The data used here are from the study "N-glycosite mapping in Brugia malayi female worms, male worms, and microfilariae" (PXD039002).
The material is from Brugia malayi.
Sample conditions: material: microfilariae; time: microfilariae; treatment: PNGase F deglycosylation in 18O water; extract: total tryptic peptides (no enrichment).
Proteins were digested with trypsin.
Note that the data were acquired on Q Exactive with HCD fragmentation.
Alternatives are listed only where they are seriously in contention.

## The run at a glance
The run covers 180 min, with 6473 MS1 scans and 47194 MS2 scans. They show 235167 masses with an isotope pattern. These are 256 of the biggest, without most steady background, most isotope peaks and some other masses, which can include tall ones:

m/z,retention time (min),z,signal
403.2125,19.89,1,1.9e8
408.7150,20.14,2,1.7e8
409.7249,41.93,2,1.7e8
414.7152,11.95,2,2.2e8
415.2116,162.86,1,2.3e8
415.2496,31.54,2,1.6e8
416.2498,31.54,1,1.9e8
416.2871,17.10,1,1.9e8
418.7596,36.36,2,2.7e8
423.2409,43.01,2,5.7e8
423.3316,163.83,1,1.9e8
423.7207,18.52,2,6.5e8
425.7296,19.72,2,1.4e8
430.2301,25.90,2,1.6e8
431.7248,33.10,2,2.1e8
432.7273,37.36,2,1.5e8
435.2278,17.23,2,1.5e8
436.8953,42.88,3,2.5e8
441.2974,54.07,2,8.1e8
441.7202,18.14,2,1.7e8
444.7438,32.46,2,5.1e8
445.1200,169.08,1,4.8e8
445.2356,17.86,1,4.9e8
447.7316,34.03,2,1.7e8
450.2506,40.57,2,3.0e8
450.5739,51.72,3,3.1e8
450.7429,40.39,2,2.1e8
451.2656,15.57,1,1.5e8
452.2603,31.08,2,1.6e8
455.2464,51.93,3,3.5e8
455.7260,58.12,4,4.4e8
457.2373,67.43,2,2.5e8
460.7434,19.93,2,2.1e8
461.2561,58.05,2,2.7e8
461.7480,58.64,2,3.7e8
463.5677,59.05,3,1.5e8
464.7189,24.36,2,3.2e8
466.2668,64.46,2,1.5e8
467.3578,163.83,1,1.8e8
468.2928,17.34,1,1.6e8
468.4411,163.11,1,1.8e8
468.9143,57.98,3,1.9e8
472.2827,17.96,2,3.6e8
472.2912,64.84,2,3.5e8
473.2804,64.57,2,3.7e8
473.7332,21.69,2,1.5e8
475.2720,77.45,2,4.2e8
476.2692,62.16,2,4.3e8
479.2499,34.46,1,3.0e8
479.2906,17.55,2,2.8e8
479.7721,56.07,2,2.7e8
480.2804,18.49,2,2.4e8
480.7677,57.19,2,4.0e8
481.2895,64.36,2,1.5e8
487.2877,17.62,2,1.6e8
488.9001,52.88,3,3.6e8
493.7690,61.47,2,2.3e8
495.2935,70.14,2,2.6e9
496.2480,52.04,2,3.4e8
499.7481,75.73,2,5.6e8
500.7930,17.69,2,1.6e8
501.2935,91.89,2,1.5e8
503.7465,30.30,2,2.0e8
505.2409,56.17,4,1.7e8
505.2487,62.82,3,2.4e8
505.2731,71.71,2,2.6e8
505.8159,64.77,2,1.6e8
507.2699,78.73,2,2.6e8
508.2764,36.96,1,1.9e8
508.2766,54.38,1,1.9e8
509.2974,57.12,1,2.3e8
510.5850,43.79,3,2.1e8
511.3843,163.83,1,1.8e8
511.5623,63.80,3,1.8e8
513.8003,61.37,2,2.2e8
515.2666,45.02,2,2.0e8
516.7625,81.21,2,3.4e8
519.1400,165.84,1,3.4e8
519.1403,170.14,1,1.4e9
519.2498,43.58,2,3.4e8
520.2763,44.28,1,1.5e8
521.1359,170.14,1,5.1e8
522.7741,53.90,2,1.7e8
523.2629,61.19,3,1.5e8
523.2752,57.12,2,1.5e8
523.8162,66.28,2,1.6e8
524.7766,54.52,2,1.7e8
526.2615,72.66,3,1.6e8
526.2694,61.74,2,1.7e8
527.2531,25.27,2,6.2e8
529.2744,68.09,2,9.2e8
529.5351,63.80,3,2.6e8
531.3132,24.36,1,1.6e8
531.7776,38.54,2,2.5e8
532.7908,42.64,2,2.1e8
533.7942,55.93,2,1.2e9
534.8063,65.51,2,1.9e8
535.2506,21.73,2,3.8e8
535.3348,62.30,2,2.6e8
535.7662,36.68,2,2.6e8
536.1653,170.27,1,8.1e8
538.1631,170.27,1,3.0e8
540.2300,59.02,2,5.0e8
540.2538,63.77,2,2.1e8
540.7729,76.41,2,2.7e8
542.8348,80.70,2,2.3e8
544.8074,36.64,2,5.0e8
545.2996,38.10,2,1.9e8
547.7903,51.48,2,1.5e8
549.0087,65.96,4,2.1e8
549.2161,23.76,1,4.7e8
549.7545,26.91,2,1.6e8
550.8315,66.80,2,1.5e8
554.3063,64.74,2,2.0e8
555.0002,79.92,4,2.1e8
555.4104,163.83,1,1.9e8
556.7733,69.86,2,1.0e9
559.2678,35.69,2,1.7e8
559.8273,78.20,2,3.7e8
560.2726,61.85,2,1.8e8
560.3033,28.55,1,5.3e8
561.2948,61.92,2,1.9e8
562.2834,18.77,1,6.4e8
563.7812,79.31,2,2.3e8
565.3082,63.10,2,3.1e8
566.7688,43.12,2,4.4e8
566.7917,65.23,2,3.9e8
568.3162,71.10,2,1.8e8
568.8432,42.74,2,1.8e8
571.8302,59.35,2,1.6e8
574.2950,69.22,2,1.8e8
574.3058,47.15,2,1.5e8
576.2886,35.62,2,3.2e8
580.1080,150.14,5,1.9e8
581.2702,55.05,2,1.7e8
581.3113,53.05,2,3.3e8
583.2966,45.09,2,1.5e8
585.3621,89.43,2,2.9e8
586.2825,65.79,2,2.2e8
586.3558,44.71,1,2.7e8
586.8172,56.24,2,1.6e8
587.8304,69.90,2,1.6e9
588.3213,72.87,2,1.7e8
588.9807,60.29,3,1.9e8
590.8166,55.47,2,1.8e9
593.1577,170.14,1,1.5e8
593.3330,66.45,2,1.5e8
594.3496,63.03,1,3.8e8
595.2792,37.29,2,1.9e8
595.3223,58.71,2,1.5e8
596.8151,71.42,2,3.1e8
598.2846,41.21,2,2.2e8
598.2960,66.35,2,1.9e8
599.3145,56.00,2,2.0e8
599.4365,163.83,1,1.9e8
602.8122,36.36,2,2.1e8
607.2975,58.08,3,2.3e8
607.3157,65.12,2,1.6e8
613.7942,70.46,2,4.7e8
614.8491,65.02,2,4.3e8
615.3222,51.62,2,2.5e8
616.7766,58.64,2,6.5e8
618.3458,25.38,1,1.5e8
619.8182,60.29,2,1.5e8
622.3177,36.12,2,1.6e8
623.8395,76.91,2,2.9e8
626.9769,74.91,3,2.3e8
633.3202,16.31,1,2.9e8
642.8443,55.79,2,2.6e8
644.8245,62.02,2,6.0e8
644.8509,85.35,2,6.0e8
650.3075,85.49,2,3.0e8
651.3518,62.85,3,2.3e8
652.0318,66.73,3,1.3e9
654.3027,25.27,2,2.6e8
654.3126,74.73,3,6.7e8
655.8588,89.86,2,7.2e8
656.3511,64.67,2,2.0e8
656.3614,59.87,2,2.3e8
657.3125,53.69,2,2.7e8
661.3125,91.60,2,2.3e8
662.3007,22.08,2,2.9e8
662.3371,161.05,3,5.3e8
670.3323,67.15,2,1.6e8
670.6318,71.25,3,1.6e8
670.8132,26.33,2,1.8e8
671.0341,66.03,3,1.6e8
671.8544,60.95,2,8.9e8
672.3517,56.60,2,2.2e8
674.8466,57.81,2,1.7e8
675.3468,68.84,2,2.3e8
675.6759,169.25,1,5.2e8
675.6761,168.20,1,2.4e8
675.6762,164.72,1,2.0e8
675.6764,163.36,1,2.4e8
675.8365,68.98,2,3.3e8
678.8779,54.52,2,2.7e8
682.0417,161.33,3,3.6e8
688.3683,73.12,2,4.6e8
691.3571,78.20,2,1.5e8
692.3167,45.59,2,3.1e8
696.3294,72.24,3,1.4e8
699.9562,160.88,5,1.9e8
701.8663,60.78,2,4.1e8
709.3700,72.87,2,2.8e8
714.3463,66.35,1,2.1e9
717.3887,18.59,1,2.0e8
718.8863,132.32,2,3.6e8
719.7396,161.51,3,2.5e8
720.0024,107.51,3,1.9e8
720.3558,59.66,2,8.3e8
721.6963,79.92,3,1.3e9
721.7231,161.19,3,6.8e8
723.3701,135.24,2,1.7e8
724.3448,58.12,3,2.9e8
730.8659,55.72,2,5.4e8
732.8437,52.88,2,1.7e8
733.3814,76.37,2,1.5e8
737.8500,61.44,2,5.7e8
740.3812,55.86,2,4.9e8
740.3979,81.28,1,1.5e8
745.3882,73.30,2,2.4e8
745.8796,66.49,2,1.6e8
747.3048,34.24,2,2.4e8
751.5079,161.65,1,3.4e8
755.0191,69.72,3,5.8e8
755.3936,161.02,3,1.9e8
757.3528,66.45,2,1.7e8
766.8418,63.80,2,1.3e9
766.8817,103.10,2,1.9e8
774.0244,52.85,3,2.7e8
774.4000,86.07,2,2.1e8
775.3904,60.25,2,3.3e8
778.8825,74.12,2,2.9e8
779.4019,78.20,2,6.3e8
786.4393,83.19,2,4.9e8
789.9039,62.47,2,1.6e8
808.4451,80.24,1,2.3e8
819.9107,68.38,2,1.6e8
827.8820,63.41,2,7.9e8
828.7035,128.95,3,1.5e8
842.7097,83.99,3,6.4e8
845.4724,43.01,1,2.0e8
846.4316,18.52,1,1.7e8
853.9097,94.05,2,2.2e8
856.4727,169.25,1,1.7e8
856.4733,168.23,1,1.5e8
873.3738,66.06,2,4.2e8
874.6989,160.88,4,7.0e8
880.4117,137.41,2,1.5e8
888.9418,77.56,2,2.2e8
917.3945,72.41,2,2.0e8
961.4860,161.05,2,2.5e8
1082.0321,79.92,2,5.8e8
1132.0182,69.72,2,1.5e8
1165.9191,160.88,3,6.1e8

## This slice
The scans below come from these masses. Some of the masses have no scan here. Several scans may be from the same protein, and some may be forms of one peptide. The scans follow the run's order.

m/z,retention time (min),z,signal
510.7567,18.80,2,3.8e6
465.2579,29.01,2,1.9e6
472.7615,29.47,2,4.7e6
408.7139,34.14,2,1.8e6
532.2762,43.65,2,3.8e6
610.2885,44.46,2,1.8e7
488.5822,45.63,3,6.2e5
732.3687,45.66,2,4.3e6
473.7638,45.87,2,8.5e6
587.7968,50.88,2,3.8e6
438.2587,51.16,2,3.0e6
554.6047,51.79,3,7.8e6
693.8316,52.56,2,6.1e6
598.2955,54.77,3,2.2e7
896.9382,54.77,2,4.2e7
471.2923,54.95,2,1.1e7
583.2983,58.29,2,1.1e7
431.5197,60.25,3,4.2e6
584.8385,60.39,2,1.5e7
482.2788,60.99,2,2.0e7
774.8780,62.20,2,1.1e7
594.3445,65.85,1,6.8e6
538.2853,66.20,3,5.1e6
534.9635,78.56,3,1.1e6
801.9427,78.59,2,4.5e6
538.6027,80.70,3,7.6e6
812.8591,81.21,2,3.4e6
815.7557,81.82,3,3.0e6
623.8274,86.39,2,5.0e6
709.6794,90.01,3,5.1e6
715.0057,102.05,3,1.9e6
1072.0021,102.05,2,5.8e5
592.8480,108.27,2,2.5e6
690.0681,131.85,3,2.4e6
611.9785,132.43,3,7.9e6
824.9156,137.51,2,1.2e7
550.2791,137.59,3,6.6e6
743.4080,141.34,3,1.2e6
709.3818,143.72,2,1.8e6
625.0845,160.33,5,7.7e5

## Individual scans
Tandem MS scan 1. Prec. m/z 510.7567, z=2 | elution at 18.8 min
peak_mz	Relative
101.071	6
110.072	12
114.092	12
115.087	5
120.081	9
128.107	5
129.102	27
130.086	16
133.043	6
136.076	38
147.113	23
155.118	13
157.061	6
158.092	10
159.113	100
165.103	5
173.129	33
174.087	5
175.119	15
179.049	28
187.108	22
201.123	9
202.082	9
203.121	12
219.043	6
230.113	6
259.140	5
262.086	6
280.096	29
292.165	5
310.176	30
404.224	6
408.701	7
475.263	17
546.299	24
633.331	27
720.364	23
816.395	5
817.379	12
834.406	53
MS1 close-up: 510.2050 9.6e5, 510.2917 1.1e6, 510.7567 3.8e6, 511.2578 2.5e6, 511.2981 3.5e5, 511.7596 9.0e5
Top candidate: SVNSSAAQTR
Conf.: 99%
Source protein: Bm5263 (Bm5263, A0A0K0JI67)
Explained peaks: y(1) = 175.119, y(3) = 404.224, y(4) = 475.263, y(5) = 546.299, y(6) = 633.331, y(7) = 720.364, y(8) = 834.406, b(2) = 187.108, y(1)-NH3 = 158.092, y(2)-NH3 = 259.140, y(8)-H2O = 816.395, y(8)-NH3 = 817.379, y(8)-H2O²⁺ = 408.701, a(2) = 159.113, int NS-CO = 174.087, int NS = 202.082, int QT = 230.113, Imm-Q = 101.071

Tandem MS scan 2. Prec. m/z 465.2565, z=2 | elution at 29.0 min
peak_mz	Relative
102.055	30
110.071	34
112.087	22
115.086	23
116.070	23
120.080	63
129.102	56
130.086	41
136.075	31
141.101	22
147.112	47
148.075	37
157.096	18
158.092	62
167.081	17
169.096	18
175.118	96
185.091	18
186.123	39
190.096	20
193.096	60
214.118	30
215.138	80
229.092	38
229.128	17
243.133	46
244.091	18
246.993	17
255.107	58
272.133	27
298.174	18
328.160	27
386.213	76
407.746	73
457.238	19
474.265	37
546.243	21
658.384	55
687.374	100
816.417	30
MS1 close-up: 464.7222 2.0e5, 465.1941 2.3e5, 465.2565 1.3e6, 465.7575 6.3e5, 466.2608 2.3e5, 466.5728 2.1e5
Top candidate: LENVNNVK
Conf.: 99%
Source protein: S-formylglutathione hydrolase (Bm6684, A0A0K0JP74)
Explained peaks: y(1) = 147.112, y(4) = 474.265, y(6) = 687.374, y(7) = 816.417, b(2) = 243.133, y(1)-H2O = 129.102, y(1)-NH3 = 130.086, y(4)-NH3 = 457.238, a(2) = 215.138, int NVN = 328.160, Imm-E = 102.055

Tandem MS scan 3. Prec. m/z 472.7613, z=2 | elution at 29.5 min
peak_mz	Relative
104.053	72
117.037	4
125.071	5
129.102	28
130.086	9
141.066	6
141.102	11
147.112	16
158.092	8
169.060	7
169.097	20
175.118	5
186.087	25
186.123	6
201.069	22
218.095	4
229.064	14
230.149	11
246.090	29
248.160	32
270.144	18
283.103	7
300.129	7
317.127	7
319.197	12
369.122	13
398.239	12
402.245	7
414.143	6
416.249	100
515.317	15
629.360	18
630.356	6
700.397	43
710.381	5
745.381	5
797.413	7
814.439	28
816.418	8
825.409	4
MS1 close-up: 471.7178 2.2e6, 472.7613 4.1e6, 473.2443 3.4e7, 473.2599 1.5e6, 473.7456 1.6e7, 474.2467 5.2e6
Top candidate: KADIDINR
Conf.: 90%
Source protein: Small ribosomal subunit protein uS13 (Bma-rps-18, A0A1I9FZM2)
Explained peaks: y(1) = 175.118, y(3) = 402.245, y(5) = 630.356, y(6) = 745.381, y(7) = 816.418, y(1)-NH3 = 158.092
Apparently also in the isolation window: MNANVPATK (2+, m/z 473.24): y(1) = 147.112, b(2) = 246.090, y(2) = 248.160, b(3) = 317.127, y(3) = 319.197, y(4) = 416.249, y(5) = 515.317, y(6) = 629.360, y(7) = 700.397, y(8) = 814.439

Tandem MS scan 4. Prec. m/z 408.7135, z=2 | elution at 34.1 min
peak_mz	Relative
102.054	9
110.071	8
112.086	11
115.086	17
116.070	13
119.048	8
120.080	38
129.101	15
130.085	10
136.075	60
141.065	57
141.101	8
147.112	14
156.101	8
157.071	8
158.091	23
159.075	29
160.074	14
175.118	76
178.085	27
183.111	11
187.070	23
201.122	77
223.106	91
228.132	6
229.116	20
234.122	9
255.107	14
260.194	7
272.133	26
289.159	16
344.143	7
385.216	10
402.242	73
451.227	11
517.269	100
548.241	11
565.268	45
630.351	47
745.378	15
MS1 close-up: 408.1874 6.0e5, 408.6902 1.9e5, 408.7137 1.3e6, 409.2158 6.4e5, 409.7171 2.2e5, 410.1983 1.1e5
Compared with scan 3, the neutral mass is about 128.10 Da lighter. Shared peaks include scan 3's y(1), y(3), y(5) and y(6).
Top candidate: ADIDINR
Conf.: 99%
Source protein: Small ribosomal subunit protein uS13 (Bma-rps-18, A0A1I9FZM2)
Explained peaks: y(1) = 175.118, y(2) = 289.159, y(3) = 402.242, y(4) = 517.269, y(5) = 630.351, y(6) = 745.378, b(2) = 187.070, y(1)-NH3 = 158.091, y(2)-NH3 = 272.133, y(3)-NH3 = 385.216, a(2) = 159.075, int DI-CO = 201.122, int IN = 228.132, int DI = 229.116, int DID = 344.143, Imm-R-NH3 = 112.086

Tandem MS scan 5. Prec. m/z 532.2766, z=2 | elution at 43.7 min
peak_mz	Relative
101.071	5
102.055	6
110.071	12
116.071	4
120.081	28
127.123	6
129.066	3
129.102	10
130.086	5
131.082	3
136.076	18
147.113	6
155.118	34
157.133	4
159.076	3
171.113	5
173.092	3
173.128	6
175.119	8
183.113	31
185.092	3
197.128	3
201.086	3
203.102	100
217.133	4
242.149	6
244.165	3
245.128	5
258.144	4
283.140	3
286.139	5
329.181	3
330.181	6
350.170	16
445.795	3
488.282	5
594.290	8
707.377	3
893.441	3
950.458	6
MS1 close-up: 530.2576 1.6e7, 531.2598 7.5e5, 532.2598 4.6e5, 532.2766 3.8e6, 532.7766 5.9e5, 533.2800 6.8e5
Top candidate: IGDAITSMQK
Conf.: 90%
Source protein: Bm4766 (bma-teg-4, A0A0J9Y9F1)
Explained peaks: y(1) = 147.113, y(5) = 594.290, y(6) = 707.377, y(8) = 893.441, y(9) = 950.458, b(2) = 171.113, b(3) = 286.139, y(1)-H2O = 129.102, y(1)-NH3 = 130.086, a(3) = 258.144, Imm-Q = 101.071

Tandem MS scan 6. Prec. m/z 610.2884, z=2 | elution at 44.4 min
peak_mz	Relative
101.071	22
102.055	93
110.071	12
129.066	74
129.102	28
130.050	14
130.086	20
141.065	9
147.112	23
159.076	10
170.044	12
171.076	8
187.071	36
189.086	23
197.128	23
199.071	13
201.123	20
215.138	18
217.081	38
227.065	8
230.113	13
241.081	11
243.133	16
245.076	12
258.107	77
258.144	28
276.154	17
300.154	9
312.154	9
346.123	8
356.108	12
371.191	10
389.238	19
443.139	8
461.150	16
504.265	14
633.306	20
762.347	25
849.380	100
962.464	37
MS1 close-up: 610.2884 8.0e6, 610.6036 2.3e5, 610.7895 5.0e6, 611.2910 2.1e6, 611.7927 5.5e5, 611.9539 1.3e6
Top candidate: AGELSEEDLEK
Conf.: 99%
Source protein: Small ribosomal subunit protein uS13 (Bma-rps-18, A0A1I9FZM2)
Explained peaks: y(1) = 147.112, y(2) = 276.154, y(3) = 389.238, y(4) = 504.265, y(5) = 633.306, y(6) = 762.347, y(7) = 849.380, y(8) = 962.464, b(2) = 129.066, b(3) = 258.107, b(4) = 371.191, y(1)-H2O = 129.102, y(1)-NH3 = 130.086, y(2)-H2O = 258.144, a(2) = 101.071, a(3) = 230.113, int GE-CO = 159.076, int GE = 187.071, int SE-CO = 189.086, int SE-H2O = 199.071, int LS = 201.123, int EL-CO = 215.138, int SE = 217.081, int ED-H2O = 227.065, int EL = 243.133, int ED = 245.076, int GEL = 300.154, int SEE = 346.123, int SEED = 461.150, Imm-E = 102.055

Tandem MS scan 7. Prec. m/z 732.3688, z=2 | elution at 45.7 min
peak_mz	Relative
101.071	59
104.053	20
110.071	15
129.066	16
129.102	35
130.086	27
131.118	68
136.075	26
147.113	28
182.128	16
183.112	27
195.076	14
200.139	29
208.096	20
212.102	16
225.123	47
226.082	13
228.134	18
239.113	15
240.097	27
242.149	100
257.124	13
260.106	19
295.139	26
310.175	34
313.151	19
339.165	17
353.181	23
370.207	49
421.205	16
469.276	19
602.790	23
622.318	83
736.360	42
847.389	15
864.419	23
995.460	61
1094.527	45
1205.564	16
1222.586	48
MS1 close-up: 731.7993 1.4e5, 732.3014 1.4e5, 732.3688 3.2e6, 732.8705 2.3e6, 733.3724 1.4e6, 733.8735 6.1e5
Top candidate: LQQVMQNPSQYK
Conf.: 99%
Source protein: Small ribosomal subunit protein uS13 (Bma-rps-18, A0A1I9FZM2)
Explained peaks: y(1) = 147.113, y(2) = 310.175, y(5) = 622.318, y(6) = 736.360, y(7) = 864.419, y(8) = 995.460, y(9) = 1094.527, y(10) = 1222.586, b(2) = 242.149, b(3) = 370.207, b(4) = 469.276, y(1)-H2O = 129.102, y(1)-NH3 = 130.086, y(3)-NH3 = 421.205, y(7)-NH3 = 847.389, y(10)-NH3 = 1205.564, y(10)-H2O²⁺ = 602.790, b(2)-NH3 = 225.123, b(3)-NH3 = 353.181, int QV-CO = 200.139, int NP = 212.102, int QV = 228.134, int QQ = 257.124, int MQ = 260.106, int PSQ-H2O = 295.139, int PSQ = 313.151, Imm-Q = 101.071, Imm-M = 104.053, Imm-Y = 136.075

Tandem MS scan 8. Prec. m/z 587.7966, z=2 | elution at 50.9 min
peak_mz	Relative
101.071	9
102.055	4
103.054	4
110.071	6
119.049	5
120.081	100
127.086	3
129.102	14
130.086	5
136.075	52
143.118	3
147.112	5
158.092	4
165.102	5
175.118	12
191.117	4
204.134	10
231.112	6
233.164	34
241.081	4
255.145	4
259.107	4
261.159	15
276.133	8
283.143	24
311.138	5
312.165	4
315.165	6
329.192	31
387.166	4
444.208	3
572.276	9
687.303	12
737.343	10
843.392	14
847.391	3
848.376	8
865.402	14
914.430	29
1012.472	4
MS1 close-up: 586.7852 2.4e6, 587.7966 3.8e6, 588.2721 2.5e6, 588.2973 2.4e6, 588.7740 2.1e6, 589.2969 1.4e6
Top candidate: LFAGVDQDGPR
Conf.: 99%
Source protein: Proteasome subunit alpha type (bma-pas-5, A0A0K0IYH9)
Explained peaks: y(1) = 175.118, y(3) = 329.192, y(5) = 572.276, y(6) = 687.303, y(8) = 843.392, y(9) = 914.430, b(2) = 261.159, y(1)-NH3 = 158.092, y(2)-NH3 = 255.145, y(3)-NH3 = 312.165, a(2) = 233.164, int FAG = 276.133, Imm-Q = 101.071, Imm-F = 120.081

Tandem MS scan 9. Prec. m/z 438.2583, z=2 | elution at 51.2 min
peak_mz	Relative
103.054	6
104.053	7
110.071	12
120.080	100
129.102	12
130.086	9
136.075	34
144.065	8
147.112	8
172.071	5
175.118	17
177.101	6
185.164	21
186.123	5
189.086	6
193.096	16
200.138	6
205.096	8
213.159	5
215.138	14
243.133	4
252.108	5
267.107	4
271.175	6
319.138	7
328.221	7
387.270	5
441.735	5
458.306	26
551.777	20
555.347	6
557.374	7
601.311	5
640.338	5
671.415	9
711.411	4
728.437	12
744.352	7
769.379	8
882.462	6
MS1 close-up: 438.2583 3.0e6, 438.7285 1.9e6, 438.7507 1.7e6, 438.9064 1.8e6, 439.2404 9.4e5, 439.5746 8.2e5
Top candidate: FGNVAVLR
Conf.: 99%
Source protein: Bm4766 (bma-teg-4, A0A0J9Y9F1)
Explained peaks: y(1) = 175.118, y(3) = 387.270, y(4) = 458.306, y(5) = 557.374, y(6) = 671.415, y(7) = 728.437, b(2) = 205.096, b(3) = 319.138, y(2)-NH3 = 271.175, y(7)-NH3 = 711.411, a(2) = 177.101, int GN = 172.071, int VL-CO = 185.164, int VL = 213.159, Imm-F = 120.080

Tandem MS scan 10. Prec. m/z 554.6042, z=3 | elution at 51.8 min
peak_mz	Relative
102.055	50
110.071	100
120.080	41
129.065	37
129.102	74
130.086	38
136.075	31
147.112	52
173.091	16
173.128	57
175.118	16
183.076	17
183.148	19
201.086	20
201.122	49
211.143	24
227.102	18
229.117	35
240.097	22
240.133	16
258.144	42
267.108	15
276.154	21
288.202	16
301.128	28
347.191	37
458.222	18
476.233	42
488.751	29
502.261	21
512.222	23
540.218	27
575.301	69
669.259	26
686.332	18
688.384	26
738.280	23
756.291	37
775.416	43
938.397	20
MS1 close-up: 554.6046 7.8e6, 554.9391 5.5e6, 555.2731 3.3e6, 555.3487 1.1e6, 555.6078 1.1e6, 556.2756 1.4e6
Top candidate: EQYHESISLVEAEK
Conf.: 99%
Source protein: Proteasome subunit alpha type (bma-pas-5, A0A0K0IYH9)
Explained peaks: y(1) = 147.112, y(2) = 276.154, y(3) = 347.191, y(4) = 476.233, y(5) = 575.301, y(6) = 688.384, y(7) = 775.416, y(1)-H2O = 129.102, y(1)-NH3 = 130.086, y(2)-H2O = 258.144, y(4)-H2O = 458.222, b(2)-H2O = 240.097, b(4)-H2O = 540.218, b(5)-H2O = 669.259, b(6)-H2O = 756.291, a(1) = 102.055, int EA-CO = 173.091, int SI-CO = 173.128, int EA-H2O = 183.076, int EA = 201.086, int SI = 201.122, int VE = 229.117, int HE = 267.108, int YH = 301.128, Imm-H = 110.071, Imm-Y = 136.075

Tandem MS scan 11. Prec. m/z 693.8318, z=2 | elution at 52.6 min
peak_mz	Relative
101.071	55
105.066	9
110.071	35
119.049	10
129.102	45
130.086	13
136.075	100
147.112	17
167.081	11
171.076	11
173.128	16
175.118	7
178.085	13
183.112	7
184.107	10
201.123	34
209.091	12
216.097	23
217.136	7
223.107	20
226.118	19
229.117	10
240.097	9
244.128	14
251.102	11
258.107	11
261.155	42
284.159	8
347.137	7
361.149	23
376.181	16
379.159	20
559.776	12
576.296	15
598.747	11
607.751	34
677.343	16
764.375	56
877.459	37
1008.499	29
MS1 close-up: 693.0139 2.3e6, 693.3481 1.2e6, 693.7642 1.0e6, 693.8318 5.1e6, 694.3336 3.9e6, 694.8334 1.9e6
Top candidate: YSQMLSTSLDNK
Conf.: 99%
Source protein: Small ribosomal subunit protein uS13 (Bma-rps-18, A0A1I9FZM2)
Explained peaks: y(1) = 147.112, y(2) = 261.155, y(3) = 376.181, y(5) = 576.296, y(6) = 677.343, y(7) = 764.375, y(8) = 877.459, y(9) = 1008.499, b(2) = 251.102, b(3) = 379.159, y(1)-H2O = 129.102, y(1)-NH3 = 130.086, y(2)-NH3 = 244.128, y(10)-H2O²⁺ = 559.776, b(3)-H2O = 361.149, a(2) = 223.107, int LS-CO = 173.128, int LS-H2O = 183.112, int LS = 201.123, int SQ = 216.097, int LD = 229.117, int SQM = 347.137, Imm-Q = 101.071, Imm-Y = 136.075

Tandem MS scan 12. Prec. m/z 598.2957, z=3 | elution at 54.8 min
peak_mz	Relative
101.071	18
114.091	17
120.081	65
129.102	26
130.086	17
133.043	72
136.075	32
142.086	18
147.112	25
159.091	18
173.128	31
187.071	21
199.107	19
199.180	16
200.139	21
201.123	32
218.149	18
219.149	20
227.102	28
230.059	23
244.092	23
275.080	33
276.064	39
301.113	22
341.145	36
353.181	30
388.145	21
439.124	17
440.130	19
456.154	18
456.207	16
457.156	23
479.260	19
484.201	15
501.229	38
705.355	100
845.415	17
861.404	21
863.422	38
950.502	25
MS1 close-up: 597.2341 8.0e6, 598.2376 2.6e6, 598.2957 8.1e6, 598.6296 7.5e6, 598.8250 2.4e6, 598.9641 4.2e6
Top candidate: ISGENISTQGTPENFAK
Conf.: 90%
Source protein: Calponin-homology (CH) domain-containing protein (Bma-cpn-3, A0A4E9FIT2)
Explained peaks: y(1) = 147.112, y(2) = 218.149, y(4) = 479.260, y(6) = 705.355, y(6)²⁺ = 353.181, y(8) = 863.422, b(2) = 201.123, b(5) = 501.229, y(1)-H2O = 129.102, y(1)-NH3 = 130.086, y(2)-H2O = 200.139, y(8)-H2O = 845.415, b(5)-NH3 = 484.201, a(2) = 173.128, int GE = 187.071, int TP = 199.107, int PE = 227.102, int EN = 244.092, int GEN = 301.113, int PEN = 341.145, int SGEN = 388.145, Imm-Q = 101.071, Imm-F = 120.081

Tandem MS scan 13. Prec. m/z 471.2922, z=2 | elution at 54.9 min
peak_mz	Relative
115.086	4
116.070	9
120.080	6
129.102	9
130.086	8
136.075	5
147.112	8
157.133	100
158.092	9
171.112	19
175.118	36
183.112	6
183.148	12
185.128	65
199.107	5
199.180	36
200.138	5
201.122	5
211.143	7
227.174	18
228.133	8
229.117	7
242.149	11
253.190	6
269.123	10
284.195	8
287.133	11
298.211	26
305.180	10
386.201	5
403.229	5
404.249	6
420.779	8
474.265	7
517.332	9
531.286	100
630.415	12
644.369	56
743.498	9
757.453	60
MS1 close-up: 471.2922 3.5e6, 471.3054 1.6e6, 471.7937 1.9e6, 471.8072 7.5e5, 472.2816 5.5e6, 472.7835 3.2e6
Top candidate: AILIGAVER
Conf.: 99%
Source protein: Bm4766 (bma-teg-4, A0A0J9Y9F1)
Explained peaks: y(1) = 175.118, y(3) = 403.229, y(4) = 474.265, y(5) = 531.286, y(6) = 644.369, y(7) = 757.453, b(2) = 185.128, b(3) = 298.211, y(1)-NH3 = 158.092, y(2)-NH3 = 287.133, y(3)-NH3 = 386.201, a(2) = 157.133, int IG = 171.112, int IL-CO = 199.180, int VE-CO = 201.122, int IL = 227.174, int GAV = 228.133, int VE = 229.117, int IGA = 242.149, int LIG = 284.195

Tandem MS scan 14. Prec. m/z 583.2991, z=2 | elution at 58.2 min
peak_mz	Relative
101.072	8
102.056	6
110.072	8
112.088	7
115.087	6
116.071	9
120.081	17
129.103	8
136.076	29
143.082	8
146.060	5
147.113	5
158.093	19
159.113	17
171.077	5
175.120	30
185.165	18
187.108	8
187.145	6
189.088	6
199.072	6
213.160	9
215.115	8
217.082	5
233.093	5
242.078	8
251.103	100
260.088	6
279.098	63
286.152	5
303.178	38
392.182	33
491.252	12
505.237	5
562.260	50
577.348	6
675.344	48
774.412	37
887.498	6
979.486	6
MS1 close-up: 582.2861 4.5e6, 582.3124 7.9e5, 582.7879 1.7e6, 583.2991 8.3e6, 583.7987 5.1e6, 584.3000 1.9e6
Top candidate: DYIVIGSDAGR
Conf.: 90%
Source protein: Bm4766 (bma-teg-4, A0A0J9Y9F1)
Explained peaks: y(1) = 175.120, y(3) = 303.178, y(5) = 505.237, y(6) = 562.260, y(7) = 675.344, y(8) = 774.412, y(9) = 887.498, b(2) = 279.098, b(3) = 392.182, b(4) = 491.252, y(1)-NH3 = 158.093, y(2)-NH3 = 215.115, y(3)-NH3 = 286.152, a(2) = 251.103, int IV-CO = 185.165, int IV = 213.160, int GSD-H2O = 242.078, int GSD = 260.088, Imm-R-NH3 = 112.088, Imm-Y = 136.076

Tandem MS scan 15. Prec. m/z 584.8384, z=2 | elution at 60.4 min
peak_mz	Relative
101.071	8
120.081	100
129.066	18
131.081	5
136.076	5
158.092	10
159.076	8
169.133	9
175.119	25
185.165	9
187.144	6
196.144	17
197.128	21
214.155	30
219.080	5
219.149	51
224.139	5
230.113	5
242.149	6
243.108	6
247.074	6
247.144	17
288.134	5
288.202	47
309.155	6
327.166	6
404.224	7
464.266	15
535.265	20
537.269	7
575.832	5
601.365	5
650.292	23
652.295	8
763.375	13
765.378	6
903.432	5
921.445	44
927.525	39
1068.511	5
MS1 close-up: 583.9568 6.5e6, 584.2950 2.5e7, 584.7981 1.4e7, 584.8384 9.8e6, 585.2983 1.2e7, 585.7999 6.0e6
Top candidate: QIPTQVVDIR
Conf.: 90%
Source protein: Bm4766 (bma-teg-4, A0A0J9Y9F1)
Explained peaks: y(1) = 175.119, y(2) = 288.202, y(5) = 601.365, y(8) = 927.525, y(8)²⁺ = 464.266, b(2) = 242.149, y(1)-NH3 = 158.092, b(2)-H2O = 224.139, a(1) = 101.071, a(2) = 214.155, prec-H2O²⁺ = 575.832, int PTQ-H2O = 309.155, int PTQ = 327.166
Apparently also in the isolation window: VFGTIDMASAR (2+, m/z 584.29): b(2) = 247.144, y(4) = 404.224, y(5) = 535.265, y(6) = 650.292, y(7) = 763.375, y(9) = 921.445, y(10) = 1068.511

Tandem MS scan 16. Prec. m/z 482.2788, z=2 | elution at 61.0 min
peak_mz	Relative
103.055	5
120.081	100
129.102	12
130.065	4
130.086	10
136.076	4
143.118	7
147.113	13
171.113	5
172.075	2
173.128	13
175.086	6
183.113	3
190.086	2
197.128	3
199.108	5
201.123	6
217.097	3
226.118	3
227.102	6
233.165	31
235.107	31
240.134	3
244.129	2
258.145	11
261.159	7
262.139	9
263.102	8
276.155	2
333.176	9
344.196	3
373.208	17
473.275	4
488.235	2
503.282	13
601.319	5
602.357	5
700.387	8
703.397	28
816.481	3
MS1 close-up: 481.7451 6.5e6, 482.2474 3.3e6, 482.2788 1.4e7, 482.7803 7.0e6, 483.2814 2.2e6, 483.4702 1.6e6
Top candidate: FLTVGLADK
Conf.: 99%
Source protein: Bm4766 (bma-teg-4, A0A0J9Y9F1)
Explained peaks: y(1) = 147.113, y(2) = 262.139, y(3) = 333.176, y(5) = 503.282, y(7) = 703.397, y(8) = 816.481, b(2) = 261.159, y(1)-H2O = 129.102, y(1)-NH3 = 130.086, y(2)-H2O = 244.129, b(3)-H2O = 344.196, a(2) = 233.165, prec-H2O²⁺ = 473.275, int GL-CO = 143.118, int GL = 171.113, int TV-CO = 173.128, int TV-H2O = 183.113, int TV = 201.123, int TVG-H2O = 240.134, int TVG = 258.145, Imm-F = 120.081

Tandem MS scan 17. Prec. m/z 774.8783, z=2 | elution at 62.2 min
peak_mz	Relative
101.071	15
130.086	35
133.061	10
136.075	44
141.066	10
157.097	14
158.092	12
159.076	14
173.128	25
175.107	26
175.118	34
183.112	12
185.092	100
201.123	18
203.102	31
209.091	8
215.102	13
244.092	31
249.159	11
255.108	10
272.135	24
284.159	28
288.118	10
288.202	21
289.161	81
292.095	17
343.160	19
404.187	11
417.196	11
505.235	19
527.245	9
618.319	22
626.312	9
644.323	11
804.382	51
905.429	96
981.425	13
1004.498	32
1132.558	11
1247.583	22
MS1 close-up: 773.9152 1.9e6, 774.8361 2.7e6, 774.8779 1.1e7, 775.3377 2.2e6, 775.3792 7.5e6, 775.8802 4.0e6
Top candidate: TTVDQVTGELTDNR
Conf.: 99%
Source protein: Bm4766 (bma-teg-4, A0A0J9Y9F1)
Explained peaks: y(1) = 175.118, y(2) = 289.161, y(3) = 404.187, y(4) = 505.235, y(5) = 618.319, y(7) = 804.382, y(8) = 905.429, y(9) = 1004.498, y(10) = 1132.558, y(11) = 1247.583, b(2) = 203.102, b(4) = 417.196, b(6) = 644.323, y(1)-NH3 = 158.092, y(2)-NH3 = 272.135, b(2)-H2O = 185.092, b(3)-H2O = 284.159, b(5)-H2O = 527.245, b(6)-H2O = 626.312, a(2) = 175.107, int TG-H2O = 141.066, int TG = 159.076, int TV-CO = 173.128, int TV-H2O = 183.112, int TV = 201.123, int VD = 215.102, int DQ = 244.092, int TGE = 288.118, int VDQ = 343.160, Imm-Q = 101.071

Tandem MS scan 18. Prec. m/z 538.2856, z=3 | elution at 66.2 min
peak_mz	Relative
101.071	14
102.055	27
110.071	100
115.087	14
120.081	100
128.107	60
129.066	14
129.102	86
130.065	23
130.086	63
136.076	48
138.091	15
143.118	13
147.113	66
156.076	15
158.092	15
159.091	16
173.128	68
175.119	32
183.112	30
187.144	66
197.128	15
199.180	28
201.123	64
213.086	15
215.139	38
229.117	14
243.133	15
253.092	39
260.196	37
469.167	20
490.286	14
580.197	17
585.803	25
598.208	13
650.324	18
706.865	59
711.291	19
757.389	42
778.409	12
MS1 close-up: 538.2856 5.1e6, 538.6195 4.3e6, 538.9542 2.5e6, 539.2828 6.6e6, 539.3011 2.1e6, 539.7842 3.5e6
Top candidate: VTLESEHDIVTELK
Conf.: 99%
Source protein: Bm4766 (bma-teg-4, A0A0J9Y9F1)
Explained peaks: y(1) = 147.113, y(2) = 260.196, y(4) = 490.286, y(10)²⁺ = 585.803, y(11)²⁺ = 650.324, y(12)²⁺ = 706.865, y(13)²⁺ = 757.389, b(2) = 201.123, y(1)-H2O = 129.102, y(1)-NH3 = 130.086, b(2)-H2O = 183.112, a(2) = 173.128, int TL-CO = 187.144, int TL-H2O = 197.128, int TL = 215.139, int DI = 229.117, int LE = 243.133, int HD = 253.092, int SEHD = 469.167, Imm-E = 102.055, Imm-H = 110.071

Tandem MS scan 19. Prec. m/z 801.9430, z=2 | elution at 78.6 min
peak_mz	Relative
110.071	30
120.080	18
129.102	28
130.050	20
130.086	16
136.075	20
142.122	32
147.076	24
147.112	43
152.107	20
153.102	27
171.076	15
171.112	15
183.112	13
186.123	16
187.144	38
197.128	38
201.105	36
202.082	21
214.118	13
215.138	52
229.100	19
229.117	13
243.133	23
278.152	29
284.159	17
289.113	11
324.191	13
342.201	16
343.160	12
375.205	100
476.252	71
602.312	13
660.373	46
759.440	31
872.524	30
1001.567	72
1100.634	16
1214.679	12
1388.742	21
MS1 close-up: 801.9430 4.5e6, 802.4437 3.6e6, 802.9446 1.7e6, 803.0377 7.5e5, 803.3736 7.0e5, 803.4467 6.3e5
Top candidate: LTSSNVELVAITPMK
Conf.: 99%
Source protein: Proteasome subunit alpha type (bma-pas-5, A0A0K0IYH9)
Explained peaks: y(1) = 147.112, y(2) = 278.152, y(3) = 375.205, y(4) = 476.252, y(6) = 660.373, y(7) = 759.440, y(8) = 872.524, y(9) = 1001.567, y(10) = 1100.634, y(11) = 1214.679, y(13) = 1388.742, b(2) = 215.138, b(6) = 602.312, y(1)-H2O = 129.102, y(1)-NH3 = 130.086, b(2)-H2O = 197.128, b(3)-H2O = 284.159, a(2) = 187.144, int VA = 171.112, int NV-CO = 186.123, int PM-CO = 201.105, int SN = 202.082, int NV = 214.118, int PM = 229.100, int VE = 229.117, int EL = 243.133, int SSN = 289.113, int VEL-H2O = 324.191, int VEL = 342.201, int NVE = 343.160

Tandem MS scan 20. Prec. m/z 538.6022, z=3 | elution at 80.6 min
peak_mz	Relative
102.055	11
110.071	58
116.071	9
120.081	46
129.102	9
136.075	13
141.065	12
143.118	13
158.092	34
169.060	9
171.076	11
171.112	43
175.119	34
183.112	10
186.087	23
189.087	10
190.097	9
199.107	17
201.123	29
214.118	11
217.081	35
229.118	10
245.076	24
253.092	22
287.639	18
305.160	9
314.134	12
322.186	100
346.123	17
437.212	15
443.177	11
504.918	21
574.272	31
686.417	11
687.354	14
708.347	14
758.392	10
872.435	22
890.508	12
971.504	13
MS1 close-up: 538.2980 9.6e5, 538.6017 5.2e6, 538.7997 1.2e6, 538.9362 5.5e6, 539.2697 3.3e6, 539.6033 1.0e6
Top candidate: TPTDEVVNAIHDFR
Conf.: 99%
Source protein: Bm4766 (bma-teg-4, A0A0J9Y9F1)
Explained peaks: y(1) = 175.119, y(2) = 322.186, y(3) = 437.212, y(4) = 574.272, y(4)²⁺ = 287.639, y(5) = 687.354, y(6) = 758.392, y(7) = 872.435, y(8) = 971.504, y(12)²⁺ = 708.347, y(13)³⁺ = 504.918, b(2) = 199.107, y(1)-NH3 = 158.092, y(2)-NH3 = 305.160, a(2) = 171.112, int NA = 186.087, int TD-CO = 189.087, int EV-CO = 201.123, int VN = 214.118, int TD = 217.081, int EV = 229.118, int DE = 245.076, int HD = 253.092, int PTD = 314.134, int TDE = 346.123, int PTDE = 443.177, Imm-E = 102.055, Imm-H = 110.071, Imm-F = 120.081

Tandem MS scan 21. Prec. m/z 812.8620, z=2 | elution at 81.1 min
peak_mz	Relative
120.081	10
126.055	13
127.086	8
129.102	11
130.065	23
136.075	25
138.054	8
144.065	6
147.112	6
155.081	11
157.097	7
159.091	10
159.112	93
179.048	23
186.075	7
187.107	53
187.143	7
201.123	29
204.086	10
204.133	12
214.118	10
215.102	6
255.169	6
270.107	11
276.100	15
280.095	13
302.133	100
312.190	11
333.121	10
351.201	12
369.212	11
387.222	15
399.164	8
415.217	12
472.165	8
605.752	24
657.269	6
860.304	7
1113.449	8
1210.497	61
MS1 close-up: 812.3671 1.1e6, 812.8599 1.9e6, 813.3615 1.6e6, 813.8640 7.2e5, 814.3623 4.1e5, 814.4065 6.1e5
Top candidate: SVDIPGDSDSWDFGK
Conf.: 99%
Source protein: S-formylglutathione hydrolase (Bm6684, A0A0K0JP74)
Explained peaks: y(1) = 147.112, y(2) = 204.133, y(3) = 351.201, y(10) = 1113.449, y(11) = 1210.497, y(11)²⁺ = 605.752, b(2) = 187.107, b(3) = 302.133, b(4) = 415.217, y(1)-H2O = 129.102, a(2) = 159.112, a(4) = 387.222, int PG-CO = 127.086, int PG = 155.081, int VD = 215.102, int PGD = 270.107, int PGDSD = 472.165, Imm-F = 120.081, Imm-W = 159.091

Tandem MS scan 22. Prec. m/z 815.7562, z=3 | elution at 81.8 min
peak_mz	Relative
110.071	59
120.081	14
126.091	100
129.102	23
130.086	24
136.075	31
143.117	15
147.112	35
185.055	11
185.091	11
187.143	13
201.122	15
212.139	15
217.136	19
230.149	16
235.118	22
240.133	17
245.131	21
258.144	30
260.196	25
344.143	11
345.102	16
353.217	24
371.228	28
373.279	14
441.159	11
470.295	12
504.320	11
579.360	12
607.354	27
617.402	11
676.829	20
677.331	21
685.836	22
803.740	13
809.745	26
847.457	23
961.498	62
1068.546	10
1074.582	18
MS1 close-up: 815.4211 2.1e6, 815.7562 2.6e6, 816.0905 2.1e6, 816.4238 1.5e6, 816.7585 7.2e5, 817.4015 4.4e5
Top candidate: no peptide assigned

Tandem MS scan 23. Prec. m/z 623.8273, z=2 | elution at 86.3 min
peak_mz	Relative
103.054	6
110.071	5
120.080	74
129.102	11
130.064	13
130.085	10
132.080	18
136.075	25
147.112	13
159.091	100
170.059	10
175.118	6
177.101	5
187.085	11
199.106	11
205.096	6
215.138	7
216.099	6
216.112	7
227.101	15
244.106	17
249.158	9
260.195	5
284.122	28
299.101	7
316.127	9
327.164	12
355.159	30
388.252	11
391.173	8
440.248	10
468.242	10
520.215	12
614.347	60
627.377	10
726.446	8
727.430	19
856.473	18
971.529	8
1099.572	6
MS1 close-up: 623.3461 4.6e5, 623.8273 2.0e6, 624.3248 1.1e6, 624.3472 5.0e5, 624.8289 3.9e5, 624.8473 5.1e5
Top candidate: FGWEIPEGAIK
Conf.: 99%
Source protein: thioredoxin-disulfide reductase (NADPH) (bma-trxr-1, A0A1I9G0T9)
Explained peaks: y(1) = 147.112, y(2) = 260.195, y(4) = 388.252, y(6) = 614.347, y(7) = 727.430, y(8) = 856.473, y(10) = 1099.572, b(2) = 205.096, b(3) = 391.173, b(4) = 520.215, y(1)-H2O = 129.102, y(1)-NH3 = 130.085, b(2)-H2O = 187.085, a(2) = 177.101, int PE-CO = 199.106, int GW-CO = 216.112, int PE = 227.101, int GW = 244.106, int PEG = 284.122, int WE = 316.127, int PEGA = 355.159, int PEGAI = 468.242, Imm-F = 120.080, Imm-W = 159.091

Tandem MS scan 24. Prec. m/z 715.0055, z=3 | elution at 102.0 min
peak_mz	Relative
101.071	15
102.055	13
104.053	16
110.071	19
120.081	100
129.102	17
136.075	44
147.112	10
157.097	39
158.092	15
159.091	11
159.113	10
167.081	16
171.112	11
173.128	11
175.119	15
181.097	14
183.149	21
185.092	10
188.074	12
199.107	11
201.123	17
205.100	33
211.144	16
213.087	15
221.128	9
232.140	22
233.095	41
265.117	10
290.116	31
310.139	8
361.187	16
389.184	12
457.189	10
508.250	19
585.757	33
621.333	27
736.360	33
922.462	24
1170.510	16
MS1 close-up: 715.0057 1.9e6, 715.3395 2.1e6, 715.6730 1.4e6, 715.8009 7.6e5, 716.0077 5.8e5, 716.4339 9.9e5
Top candidate: TMGVPTEETFQSVDLFEGR
Conf.: 99%
Source protein: Calponin-homology (CH) domain-containing protein (Bma-cpn-3, A0A4E9FIT2)
Explained peaks: y(1) = 175.119, y(2) = 232.140, y(3)²⁺ = 181.097, y(4) = 508.250, y(5) = 621.333, y(6) = 736.360, y(8) = 922.462, b(2) = 233.095, b(3) = 290.116, b(4) = 389.184, y(1)-NH3 = 158.092, a(2) = 205.100, a(4) = 361.187, int GV-CO = 129.102, int GV = 157.097, int PT-CO = 171.112, int PT = 199.107, int PTEE = 457.189, Imm-Q = 101.071, Imm-E = 102.055, Imm-M = 104.053, Imm-F = 120.081

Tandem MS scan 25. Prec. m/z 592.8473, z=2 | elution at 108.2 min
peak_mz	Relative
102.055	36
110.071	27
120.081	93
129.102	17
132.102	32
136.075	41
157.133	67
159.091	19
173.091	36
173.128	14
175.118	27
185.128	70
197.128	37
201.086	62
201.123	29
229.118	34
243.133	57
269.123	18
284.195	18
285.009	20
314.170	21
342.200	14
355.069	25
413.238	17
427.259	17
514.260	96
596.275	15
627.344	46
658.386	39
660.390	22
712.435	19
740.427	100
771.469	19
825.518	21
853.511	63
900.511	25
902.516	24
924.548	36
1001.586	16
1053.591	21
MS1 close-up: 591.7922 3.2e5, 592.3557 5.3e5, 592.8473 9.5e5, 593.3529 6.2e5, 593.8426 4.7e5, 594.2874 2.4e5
Top candidate: ERLDILIAEL
Conf.: 99%
Source protein: Proteasome subunit alpha type (bma-pas-5, A0A0K0IYH9)
Explained peaks: y(1) = 132.102, b(4) = 514.260, b(5) = 627.344, b(6) = 740.427, b(7) = 853.511, b(7)²⁺ = 427.259, b(8) = 924.548, b(9) = 1053.591, y(2)-H2O = 243.133, y(3)-H2O = 314.170, b(2)-NH3 = 269.123, a(1) = 102.055, a(6) = 712.435, a(7) = 825.518, int LDI = 342.200

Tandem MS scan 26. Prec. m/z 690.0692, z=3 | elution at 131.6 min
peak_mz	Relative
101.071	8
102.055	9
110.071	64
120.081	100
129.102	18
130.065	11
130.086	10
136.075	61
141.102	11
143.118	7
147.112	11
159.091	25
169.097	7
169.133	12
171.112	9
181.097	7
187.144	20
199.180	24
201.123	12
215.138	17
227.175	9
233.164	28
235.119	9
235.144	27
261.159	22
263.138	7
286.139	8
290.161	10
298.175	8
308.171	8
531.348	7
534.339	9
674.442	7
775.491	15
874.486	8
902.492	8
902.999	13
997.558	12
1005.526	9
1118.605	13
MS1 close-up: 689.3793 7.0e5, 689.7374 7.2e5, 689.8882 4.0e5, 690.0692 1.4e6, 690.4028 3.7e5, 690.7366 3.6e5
Top candidate: LIGIHPTVAENFTTLTLVK selected as M+1
Conf.: 90%
Source protein: thioredoxin-disulfide reductase (NADPH) (bma-trxr-1, A0A1I9G0T9)
Explained peaks: y(1) = 147.112, y(6) = 674.442, y(7) = 775.491, b(2) = 227.175, b(5) = 534.339, y(1)-H2O = 129.102, y(1)-NH3 = 130.086, b(17)-NH3²⁺ = 902.999, a(2) = 199.180, int PTV = 298.175, int GIH = 308.171, Imm-E = 102.055, Imm-H = 110.071, Imm-F = 120.081

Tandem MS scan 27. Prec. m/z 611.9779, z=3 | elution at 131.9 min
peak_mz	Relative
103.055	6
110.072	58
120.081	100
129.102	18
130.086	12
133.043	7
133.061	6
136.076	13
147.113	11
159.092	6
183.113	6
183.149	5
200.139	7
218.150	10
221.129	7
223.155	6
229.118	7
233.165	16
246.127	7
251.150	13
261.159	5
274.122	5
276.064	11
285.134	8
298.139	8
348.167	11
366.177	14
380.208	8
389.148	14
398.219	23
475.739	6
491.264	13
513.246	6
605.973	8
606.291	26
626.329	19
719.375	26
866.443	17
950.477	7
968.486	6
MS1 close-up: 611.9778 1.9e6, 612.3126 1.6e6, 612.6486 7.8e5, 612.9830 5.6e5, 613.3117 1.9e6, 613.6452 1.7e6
Top candidate: LFHLDPSGTFIDC[Carbamidomethyl]LAK
Conf.: 99%
Source protein: Proteasome subunit alpha type (bma-pas-5, A0A0K0IYH9)
Explained peaks: y(1) = 147.113, y(2) = 218.150, y(4) = 491.264, y(5) = 606.291, y(6) = 719.375, y(7) = 866.443, b(2) = 261.159, b(3) = 398.219, b(5) = 626.329, b(9) = 968.486, y(1)-H2O = 129.102, y(1)-NH3 = 130.086, y(2)-H2O = 200.139, b(3)-H2O = 380.208, b(9)-H2O = 950.477, b(9)-H2O²⁺ = 475.739, a(2) = 233.165, prec-H2O³⁺ = 605.973, int HL-CO = 223.155, int LD = 229.118, int C[Carbamidomethyl]L-CO = 246.127, int HL = 251.150, int C[Carbamidomethyl]L = 274.122, int DC[Carbamidomethyl] = 276.064, int FH = 285.134, int HLD = 366.177, int IDC[Carbamidomethyl] = 389.148, int FHLD = 513.246, Imm-H = 110.072, Imm-F = 120.081, Imm-C(cam) = 133.043

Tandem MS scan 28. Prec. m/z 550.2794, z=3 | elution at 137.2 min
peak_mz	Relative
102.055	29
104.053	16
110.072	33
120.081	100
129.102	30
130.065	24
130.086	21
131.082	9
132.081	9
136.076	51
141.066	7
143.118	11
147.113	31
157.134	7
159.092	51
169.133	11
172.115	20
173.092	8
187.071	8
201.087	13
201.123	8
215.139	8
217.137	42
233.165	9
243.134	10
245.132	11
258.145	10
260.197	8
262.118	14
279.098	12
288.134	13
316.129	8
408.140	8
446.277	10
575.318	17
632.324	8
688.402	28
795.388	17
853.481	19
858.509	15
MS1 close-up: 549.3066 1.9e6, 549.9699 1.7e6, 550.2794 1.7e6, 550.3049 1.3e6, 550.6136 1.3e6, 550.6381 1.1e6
Top candidate: FNAEEAEGLLEWIK
Conf.: 99%
Source protein: Calponin-homology (CH) domain-containing protein (Bma-cpn-3, A0A4E9FIT2)
Explained peaks: y(1) = 147.113, y(2) = 260.197, y(3) = 446.277, y(4) = 575.318, y(5) = 688.402, y(7) = 858.509, b(2) = 262.118, y(1)-H2O = 129.102, y(1)-NH3 = 130.086, b(3)-NH3 = 316.129, Imm-E = 102.055, Imm-F = 120.081, Imm-W = 159.092

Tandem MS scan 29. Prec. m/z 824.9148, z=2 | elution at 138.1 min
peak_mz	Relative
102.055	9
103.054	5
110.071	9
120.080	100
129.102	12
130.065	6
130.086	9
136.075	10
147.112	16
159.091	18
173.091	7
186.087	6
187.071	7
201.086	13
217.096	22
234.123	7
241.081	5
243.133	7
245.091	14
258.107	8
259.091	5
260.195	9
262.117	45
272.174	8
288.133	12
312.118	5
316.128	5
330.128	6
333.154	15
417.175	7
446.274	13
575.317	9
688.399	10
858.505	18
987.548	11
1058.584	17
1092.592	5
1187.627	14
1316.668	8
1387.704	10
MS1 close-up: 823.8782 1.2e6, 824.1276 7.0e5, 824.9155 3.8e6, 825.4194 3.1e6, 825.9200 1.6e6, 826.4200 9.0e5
The same neutral mass as scan 28, in a different charge state. Shared peaks include that scan's b(2), y(1), y(2), y(3), y(4), y(5) and y(7).
Top candidate: FNAEEAEGLLEWIK
Conf.: 99%
Source protein: Calponin-homology (CH) domain-containing protein (Bma-cpn-3, A0A4E9FIT2)
Explained peaks: y(1) = 147.112, y(2) = 260.195, y(3) = 446.274, y(4) = 575.317, y(5) = 688.399, y(7) = 858.505, y(8) = 987.548, y(9) = 1058.584, y(10) = 1187.627, y(11) = 1316.668, y(12) = 1387.704, b(2) = 262.117, b(3) = 333.154, y(1)-H2O = 129.102, y(1)-NH3 = 130.086, b(2)-NH3 = 245.091, b(3)-NH3 = 316.128, a(2) = 234.123, int AE-CO = 173.091, int NA = 186.087, int EG = 187.071, int AE = 201.086, int EE-H2O = 241.081, int LE = 243.133, int AEG = 258.107, int EE = 259.091, int AEE-H2O = 312.118, int AEE = 330.128, Imm-E = 102.055, Imm-F = 120.080, Imm-W = 159.091

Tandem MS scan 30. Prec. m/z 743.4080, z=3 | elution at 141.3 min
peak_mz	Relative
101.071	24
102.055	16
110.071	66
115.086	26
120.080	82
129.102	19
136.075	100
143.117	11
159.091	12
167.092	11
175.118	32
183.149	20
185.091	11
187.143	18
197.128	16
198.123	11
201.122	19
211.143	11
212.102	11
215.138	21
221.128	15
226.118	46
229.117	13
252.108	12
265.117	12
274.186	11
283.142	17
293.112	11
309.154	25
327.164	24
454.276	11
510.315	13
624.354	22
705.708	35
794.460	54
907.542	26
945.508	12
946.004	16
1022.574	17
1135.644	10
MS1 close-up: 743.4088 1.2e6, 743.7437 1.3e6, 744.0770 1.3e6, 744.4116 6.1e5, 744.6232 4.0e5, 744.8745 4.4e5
Top candidate: IPQTLTFYELDLGLNHVVR
Conf.: 99%
Source protein: Bm4766 (bma-teg-4, A0A0J9Y9F1)
Explained peaks: y(1) = 175.118, y(2) = 274.186, y(4) = 510.315, y(5) = 624.354, y(7) = 794.460, y(8) = 907.542, y(8)²⁺ = 454.276, y(9) = 1022.574, y(10) = 1135.644, y(16)²⁺ = 945.508, y(18)³⁺ = 705.708, b(2) = 211.143, a(2) = 183.149, int TL-CO = 187.143, int TL-H2O = 197.128, int PQ-CO = 198.123, int LD-CO = 201.122, int TL = 215.138, int PQ = 226.118, int LD = 229.117, int NH = 252.108, int YE-CO = 265.117, int YE = 293.112, int PQT-H2O = 309.154, int PQT = 327.164, Imm-Q = 101.071, Imm-E = 102.055, Imm-H = 110.071, Imm-F = 120.080, Imm-Y = 136.075, y(16)²⁺ M+1 = 946.004

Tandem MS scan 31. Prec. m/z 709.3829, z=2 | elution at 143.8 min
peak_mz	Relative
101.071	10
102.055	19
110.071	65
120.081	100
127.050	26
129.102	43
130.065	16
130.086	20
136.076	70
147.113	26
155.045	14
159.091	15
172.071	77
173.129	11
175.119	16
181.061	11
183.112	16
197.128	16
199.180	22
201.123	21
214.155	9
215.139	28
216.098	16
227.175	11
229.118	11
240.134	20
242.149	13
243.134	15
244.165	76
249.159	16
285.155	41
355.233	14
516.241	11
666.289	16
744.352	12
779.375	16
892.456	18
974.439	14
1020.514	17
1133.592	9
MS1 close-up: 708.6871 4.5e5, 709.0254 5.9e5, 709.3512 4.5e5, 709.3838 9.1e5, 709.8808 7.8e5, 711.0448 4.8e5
Top candidate: GNLLQLLFC[Carbamidomethyl]DPK
Conf.: 90%
Source protein: Bm4766 (bma-teg-4, A0A0J9Y9F1)
Explained peaks: y(1) = 147.113, y(2) = 244.165, y(5) = 666.289, y(6) = 779.375, y(7) = 892.456, y(8) = 1020.514, y(9) = 1133.592, b(2) = 172.071, b(3) = 285.155, y(1)-H2O = 129.102, y(1)-NH3 = 130.086, b(2)-NH3 = 155.045, int LL-CO = 199.180, int LQ-CO = 214.155, int LL = 227.175, int LQ = 242.149, int LLQ = 355.233, Imm-Q = 101.071, Imm-F = 120.081

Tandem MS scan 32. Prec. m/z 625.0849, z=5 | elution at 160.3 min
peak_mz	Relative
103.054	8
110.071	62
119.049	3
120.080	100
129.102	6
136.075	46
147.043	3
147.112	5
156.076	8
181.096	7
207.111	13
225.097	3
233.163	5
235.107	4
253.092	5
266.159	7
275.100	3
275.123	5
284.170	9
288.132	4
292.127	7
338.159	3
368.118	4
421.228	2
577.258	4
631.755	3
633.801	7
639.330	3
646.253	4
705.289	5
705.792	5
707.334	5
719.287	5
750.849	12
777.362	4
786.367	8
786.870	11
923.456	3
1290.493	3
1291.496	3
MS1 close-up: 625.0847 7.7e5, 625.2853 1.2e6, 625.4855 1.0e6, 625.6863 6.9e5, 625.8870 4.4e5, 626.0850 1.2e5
Top candidate: YQEGYDHSYFFIASFIDDHFAFHHK
Conf.: 99%
Source protein: S-formylglutathione hydrolase (Bm6684, A0A0K0JP74)
Explained peaks: y(1) = 147.112, y(2) = 284.170, y(3) = 421.228, y(5) = 639.330, y(7) = 923.456, y(9)²⁺ = 577.258, y(10)²⁺ = 633.801, y(11)²⁺ = 707.334, y(12)²⁺ = 750.849, y(13)²⁺ = 786.367, b(2) = 292.127, b(10) = 1290.493, b(11)²⁺ = 719.287, y(1)-H2O = 129.102, y(2)-H2O = 266.159, y(13)-H2O²⁺ = 777.362, b(2)-NH3 = 275.100, int SF-CO = 207.111, int HS = 225.097, int SF = 235.107, int DH = 253.092, int HH = 275.123, int DDH = 368.118, Imm-H = 110.071, Imm-F = 120.080, Imm-Y = 136.075, y(13)²⁺ M+1 = 786.870, b(10) M+1 = 1291.496

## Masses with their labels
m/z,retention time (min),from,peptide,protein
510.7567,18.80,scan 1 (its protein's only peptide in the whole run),SVNSSAAQTR,Bm5263 (A0A0K0JI67) (rests on one peptide)
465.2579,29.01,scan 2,LENVNNVK,S-formylglutathione hydrolase (A0A0K0JP74)
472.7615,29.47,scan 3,KADIDINR,Bma-rps-18
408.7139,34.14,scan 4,ADIDINR,Bma-rps-18
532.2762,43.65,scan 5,IGDAITSMQK,bma-teg-4
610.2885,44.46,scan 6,AGELSEEDLEK,Bma-rps-18
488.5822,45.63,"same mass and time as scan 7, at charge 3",LQQVMQNPSQYK,Bma-rps-18
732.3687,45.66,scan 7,LQQVMQNPSQYK,Bma-rps-18
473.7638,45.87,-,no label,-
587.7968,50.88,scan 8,LFAGVDQDGPR,bma-pas-5
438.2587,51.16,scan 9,FGNVAVLR,bma-teg-4
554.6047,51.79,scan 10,EQYHESISLVEAEK,bma-pas-5
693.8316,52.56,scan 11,YSQMLSTSLDNK,Bma-rps-18
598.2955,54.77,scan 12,ISGENISTQGTPENFAK,Bma-cpn-3
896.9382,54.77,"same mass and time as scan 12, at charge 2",ISGENISTQGTPENFAK,Bma-cpn-3
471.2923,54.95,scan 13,AILIGAVER,bma-teg-4
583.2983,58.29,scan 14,DYIVIGSDAGR,bma-teg-4
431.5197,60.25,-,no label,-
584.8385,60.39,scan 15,QIPTQVVDIR,bma-teg-4
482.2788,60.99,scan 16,FLTVGLADK,bma-teg-4
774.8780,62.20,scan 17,TTVDQVTGELTDNR,bma-teg-4
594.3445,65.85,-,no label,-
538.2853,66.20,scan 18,VTLESEHDIVTELK,bma-teg-4
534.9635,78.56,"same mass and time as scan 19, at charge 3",LTSSNVELVAITPMK,bma-pas-5
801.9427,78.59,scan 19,LTSSNVELVAITPMK,bma-pas-5
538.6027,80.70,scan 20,TPTDEVVNAIHDFR,bma-teg-4
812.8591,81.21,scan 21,SVDIPGDSDSWDFGK,S-formylglutathione hydrolase (A0A0K0JP74)
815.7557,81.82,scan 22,no label,-
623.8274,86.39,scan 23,FGWEIPEGAIK,bma-trxr-1
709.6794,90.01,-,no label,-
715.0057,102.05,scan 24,TMGVPTEETFQSVDLFEGR,Bma-cpn-3
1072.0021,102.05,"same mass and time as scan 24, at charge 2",TMGVPTEETFQSVDLFEGR,Bma-cpn-3
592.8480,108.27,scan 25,ERLDILIAEL,bma-pas-5
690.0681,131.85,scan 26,LIGIHPTVAENFTTLTLVK selected as M+1,bma-trxr-1
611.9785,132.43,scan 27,LFHLDPSGTFIDC[Carbamidomethyl]LAK,bma-pas-5
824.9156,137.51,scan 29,FNAEEAEGLLEWIK,Bma-cpn-3
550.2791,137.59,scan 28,FNAEEAEGLLEWIK,Bma-cpn-3
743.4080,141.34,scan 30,IPQTLTFYELDLGLNHVVR,bma-teg-4
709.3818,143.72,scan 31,GNLLQLLFC[Carbamidomethyl]DPK,bma-teg-4
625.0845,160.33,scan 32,YQEGYDHSYFFIASFIDDHFAFHHK,S-formylglutathione hydrolase (A0A0K0JP74)

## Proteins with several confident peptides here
- Scans 2, 21 and 32: 3 peptides of S-formylglutathione hydrolase (Bm6684, A0A0K0JP74). These scans cover residues 89-103, 242-249 and 256-280 of its 289 residues.
- Scans 3, 4, 6, 7 and 11: 5 peptides of Small ribosomal subunit protein uS13 (Bma-rps-18, A0A1I9FZM2). These scans cover residues 63-70, 72-94 and 111-122 of its 170 residues.
- Scans 5, 9, 13, 14, 15, 16, 17, 18, 20, 30 and 31: 11 peptides of Bm4766 (bma-teg-4, A0A0J9Y9F1). These scans cover residues 36-47, 77-87, 130-138, 205-223, 314-327, 605-613, 671-684, 940-953, 982-991, 1047-1054 and 1094-1103 of its 1214 residues.
- Scans 8, 10, 19, 25 and 27: 5 peptides of Proteasome subunit alpha type (bma-pas-5, A0A0K0IYH9). These scans cover residues 141-167, 182-195, 209-223 and 239-248 of its 248 residues.
- Scans 12, 24, 28 and 29: 3 peptides of Calponin-homology (CH) domain-containing protein (Bma-cpn-3, A0A4E9FIT2). These scans cover residues 22-35, 37-53 and 98-116 of its 154 residues.
- Scans 23 and 26: 2 peptides of thioredoxin-disulfide reductase (NADPH) (bma-trxr-1, A0A1I9G0T9). These scans cover residues 295-305 and 682-700 of its 713 residues.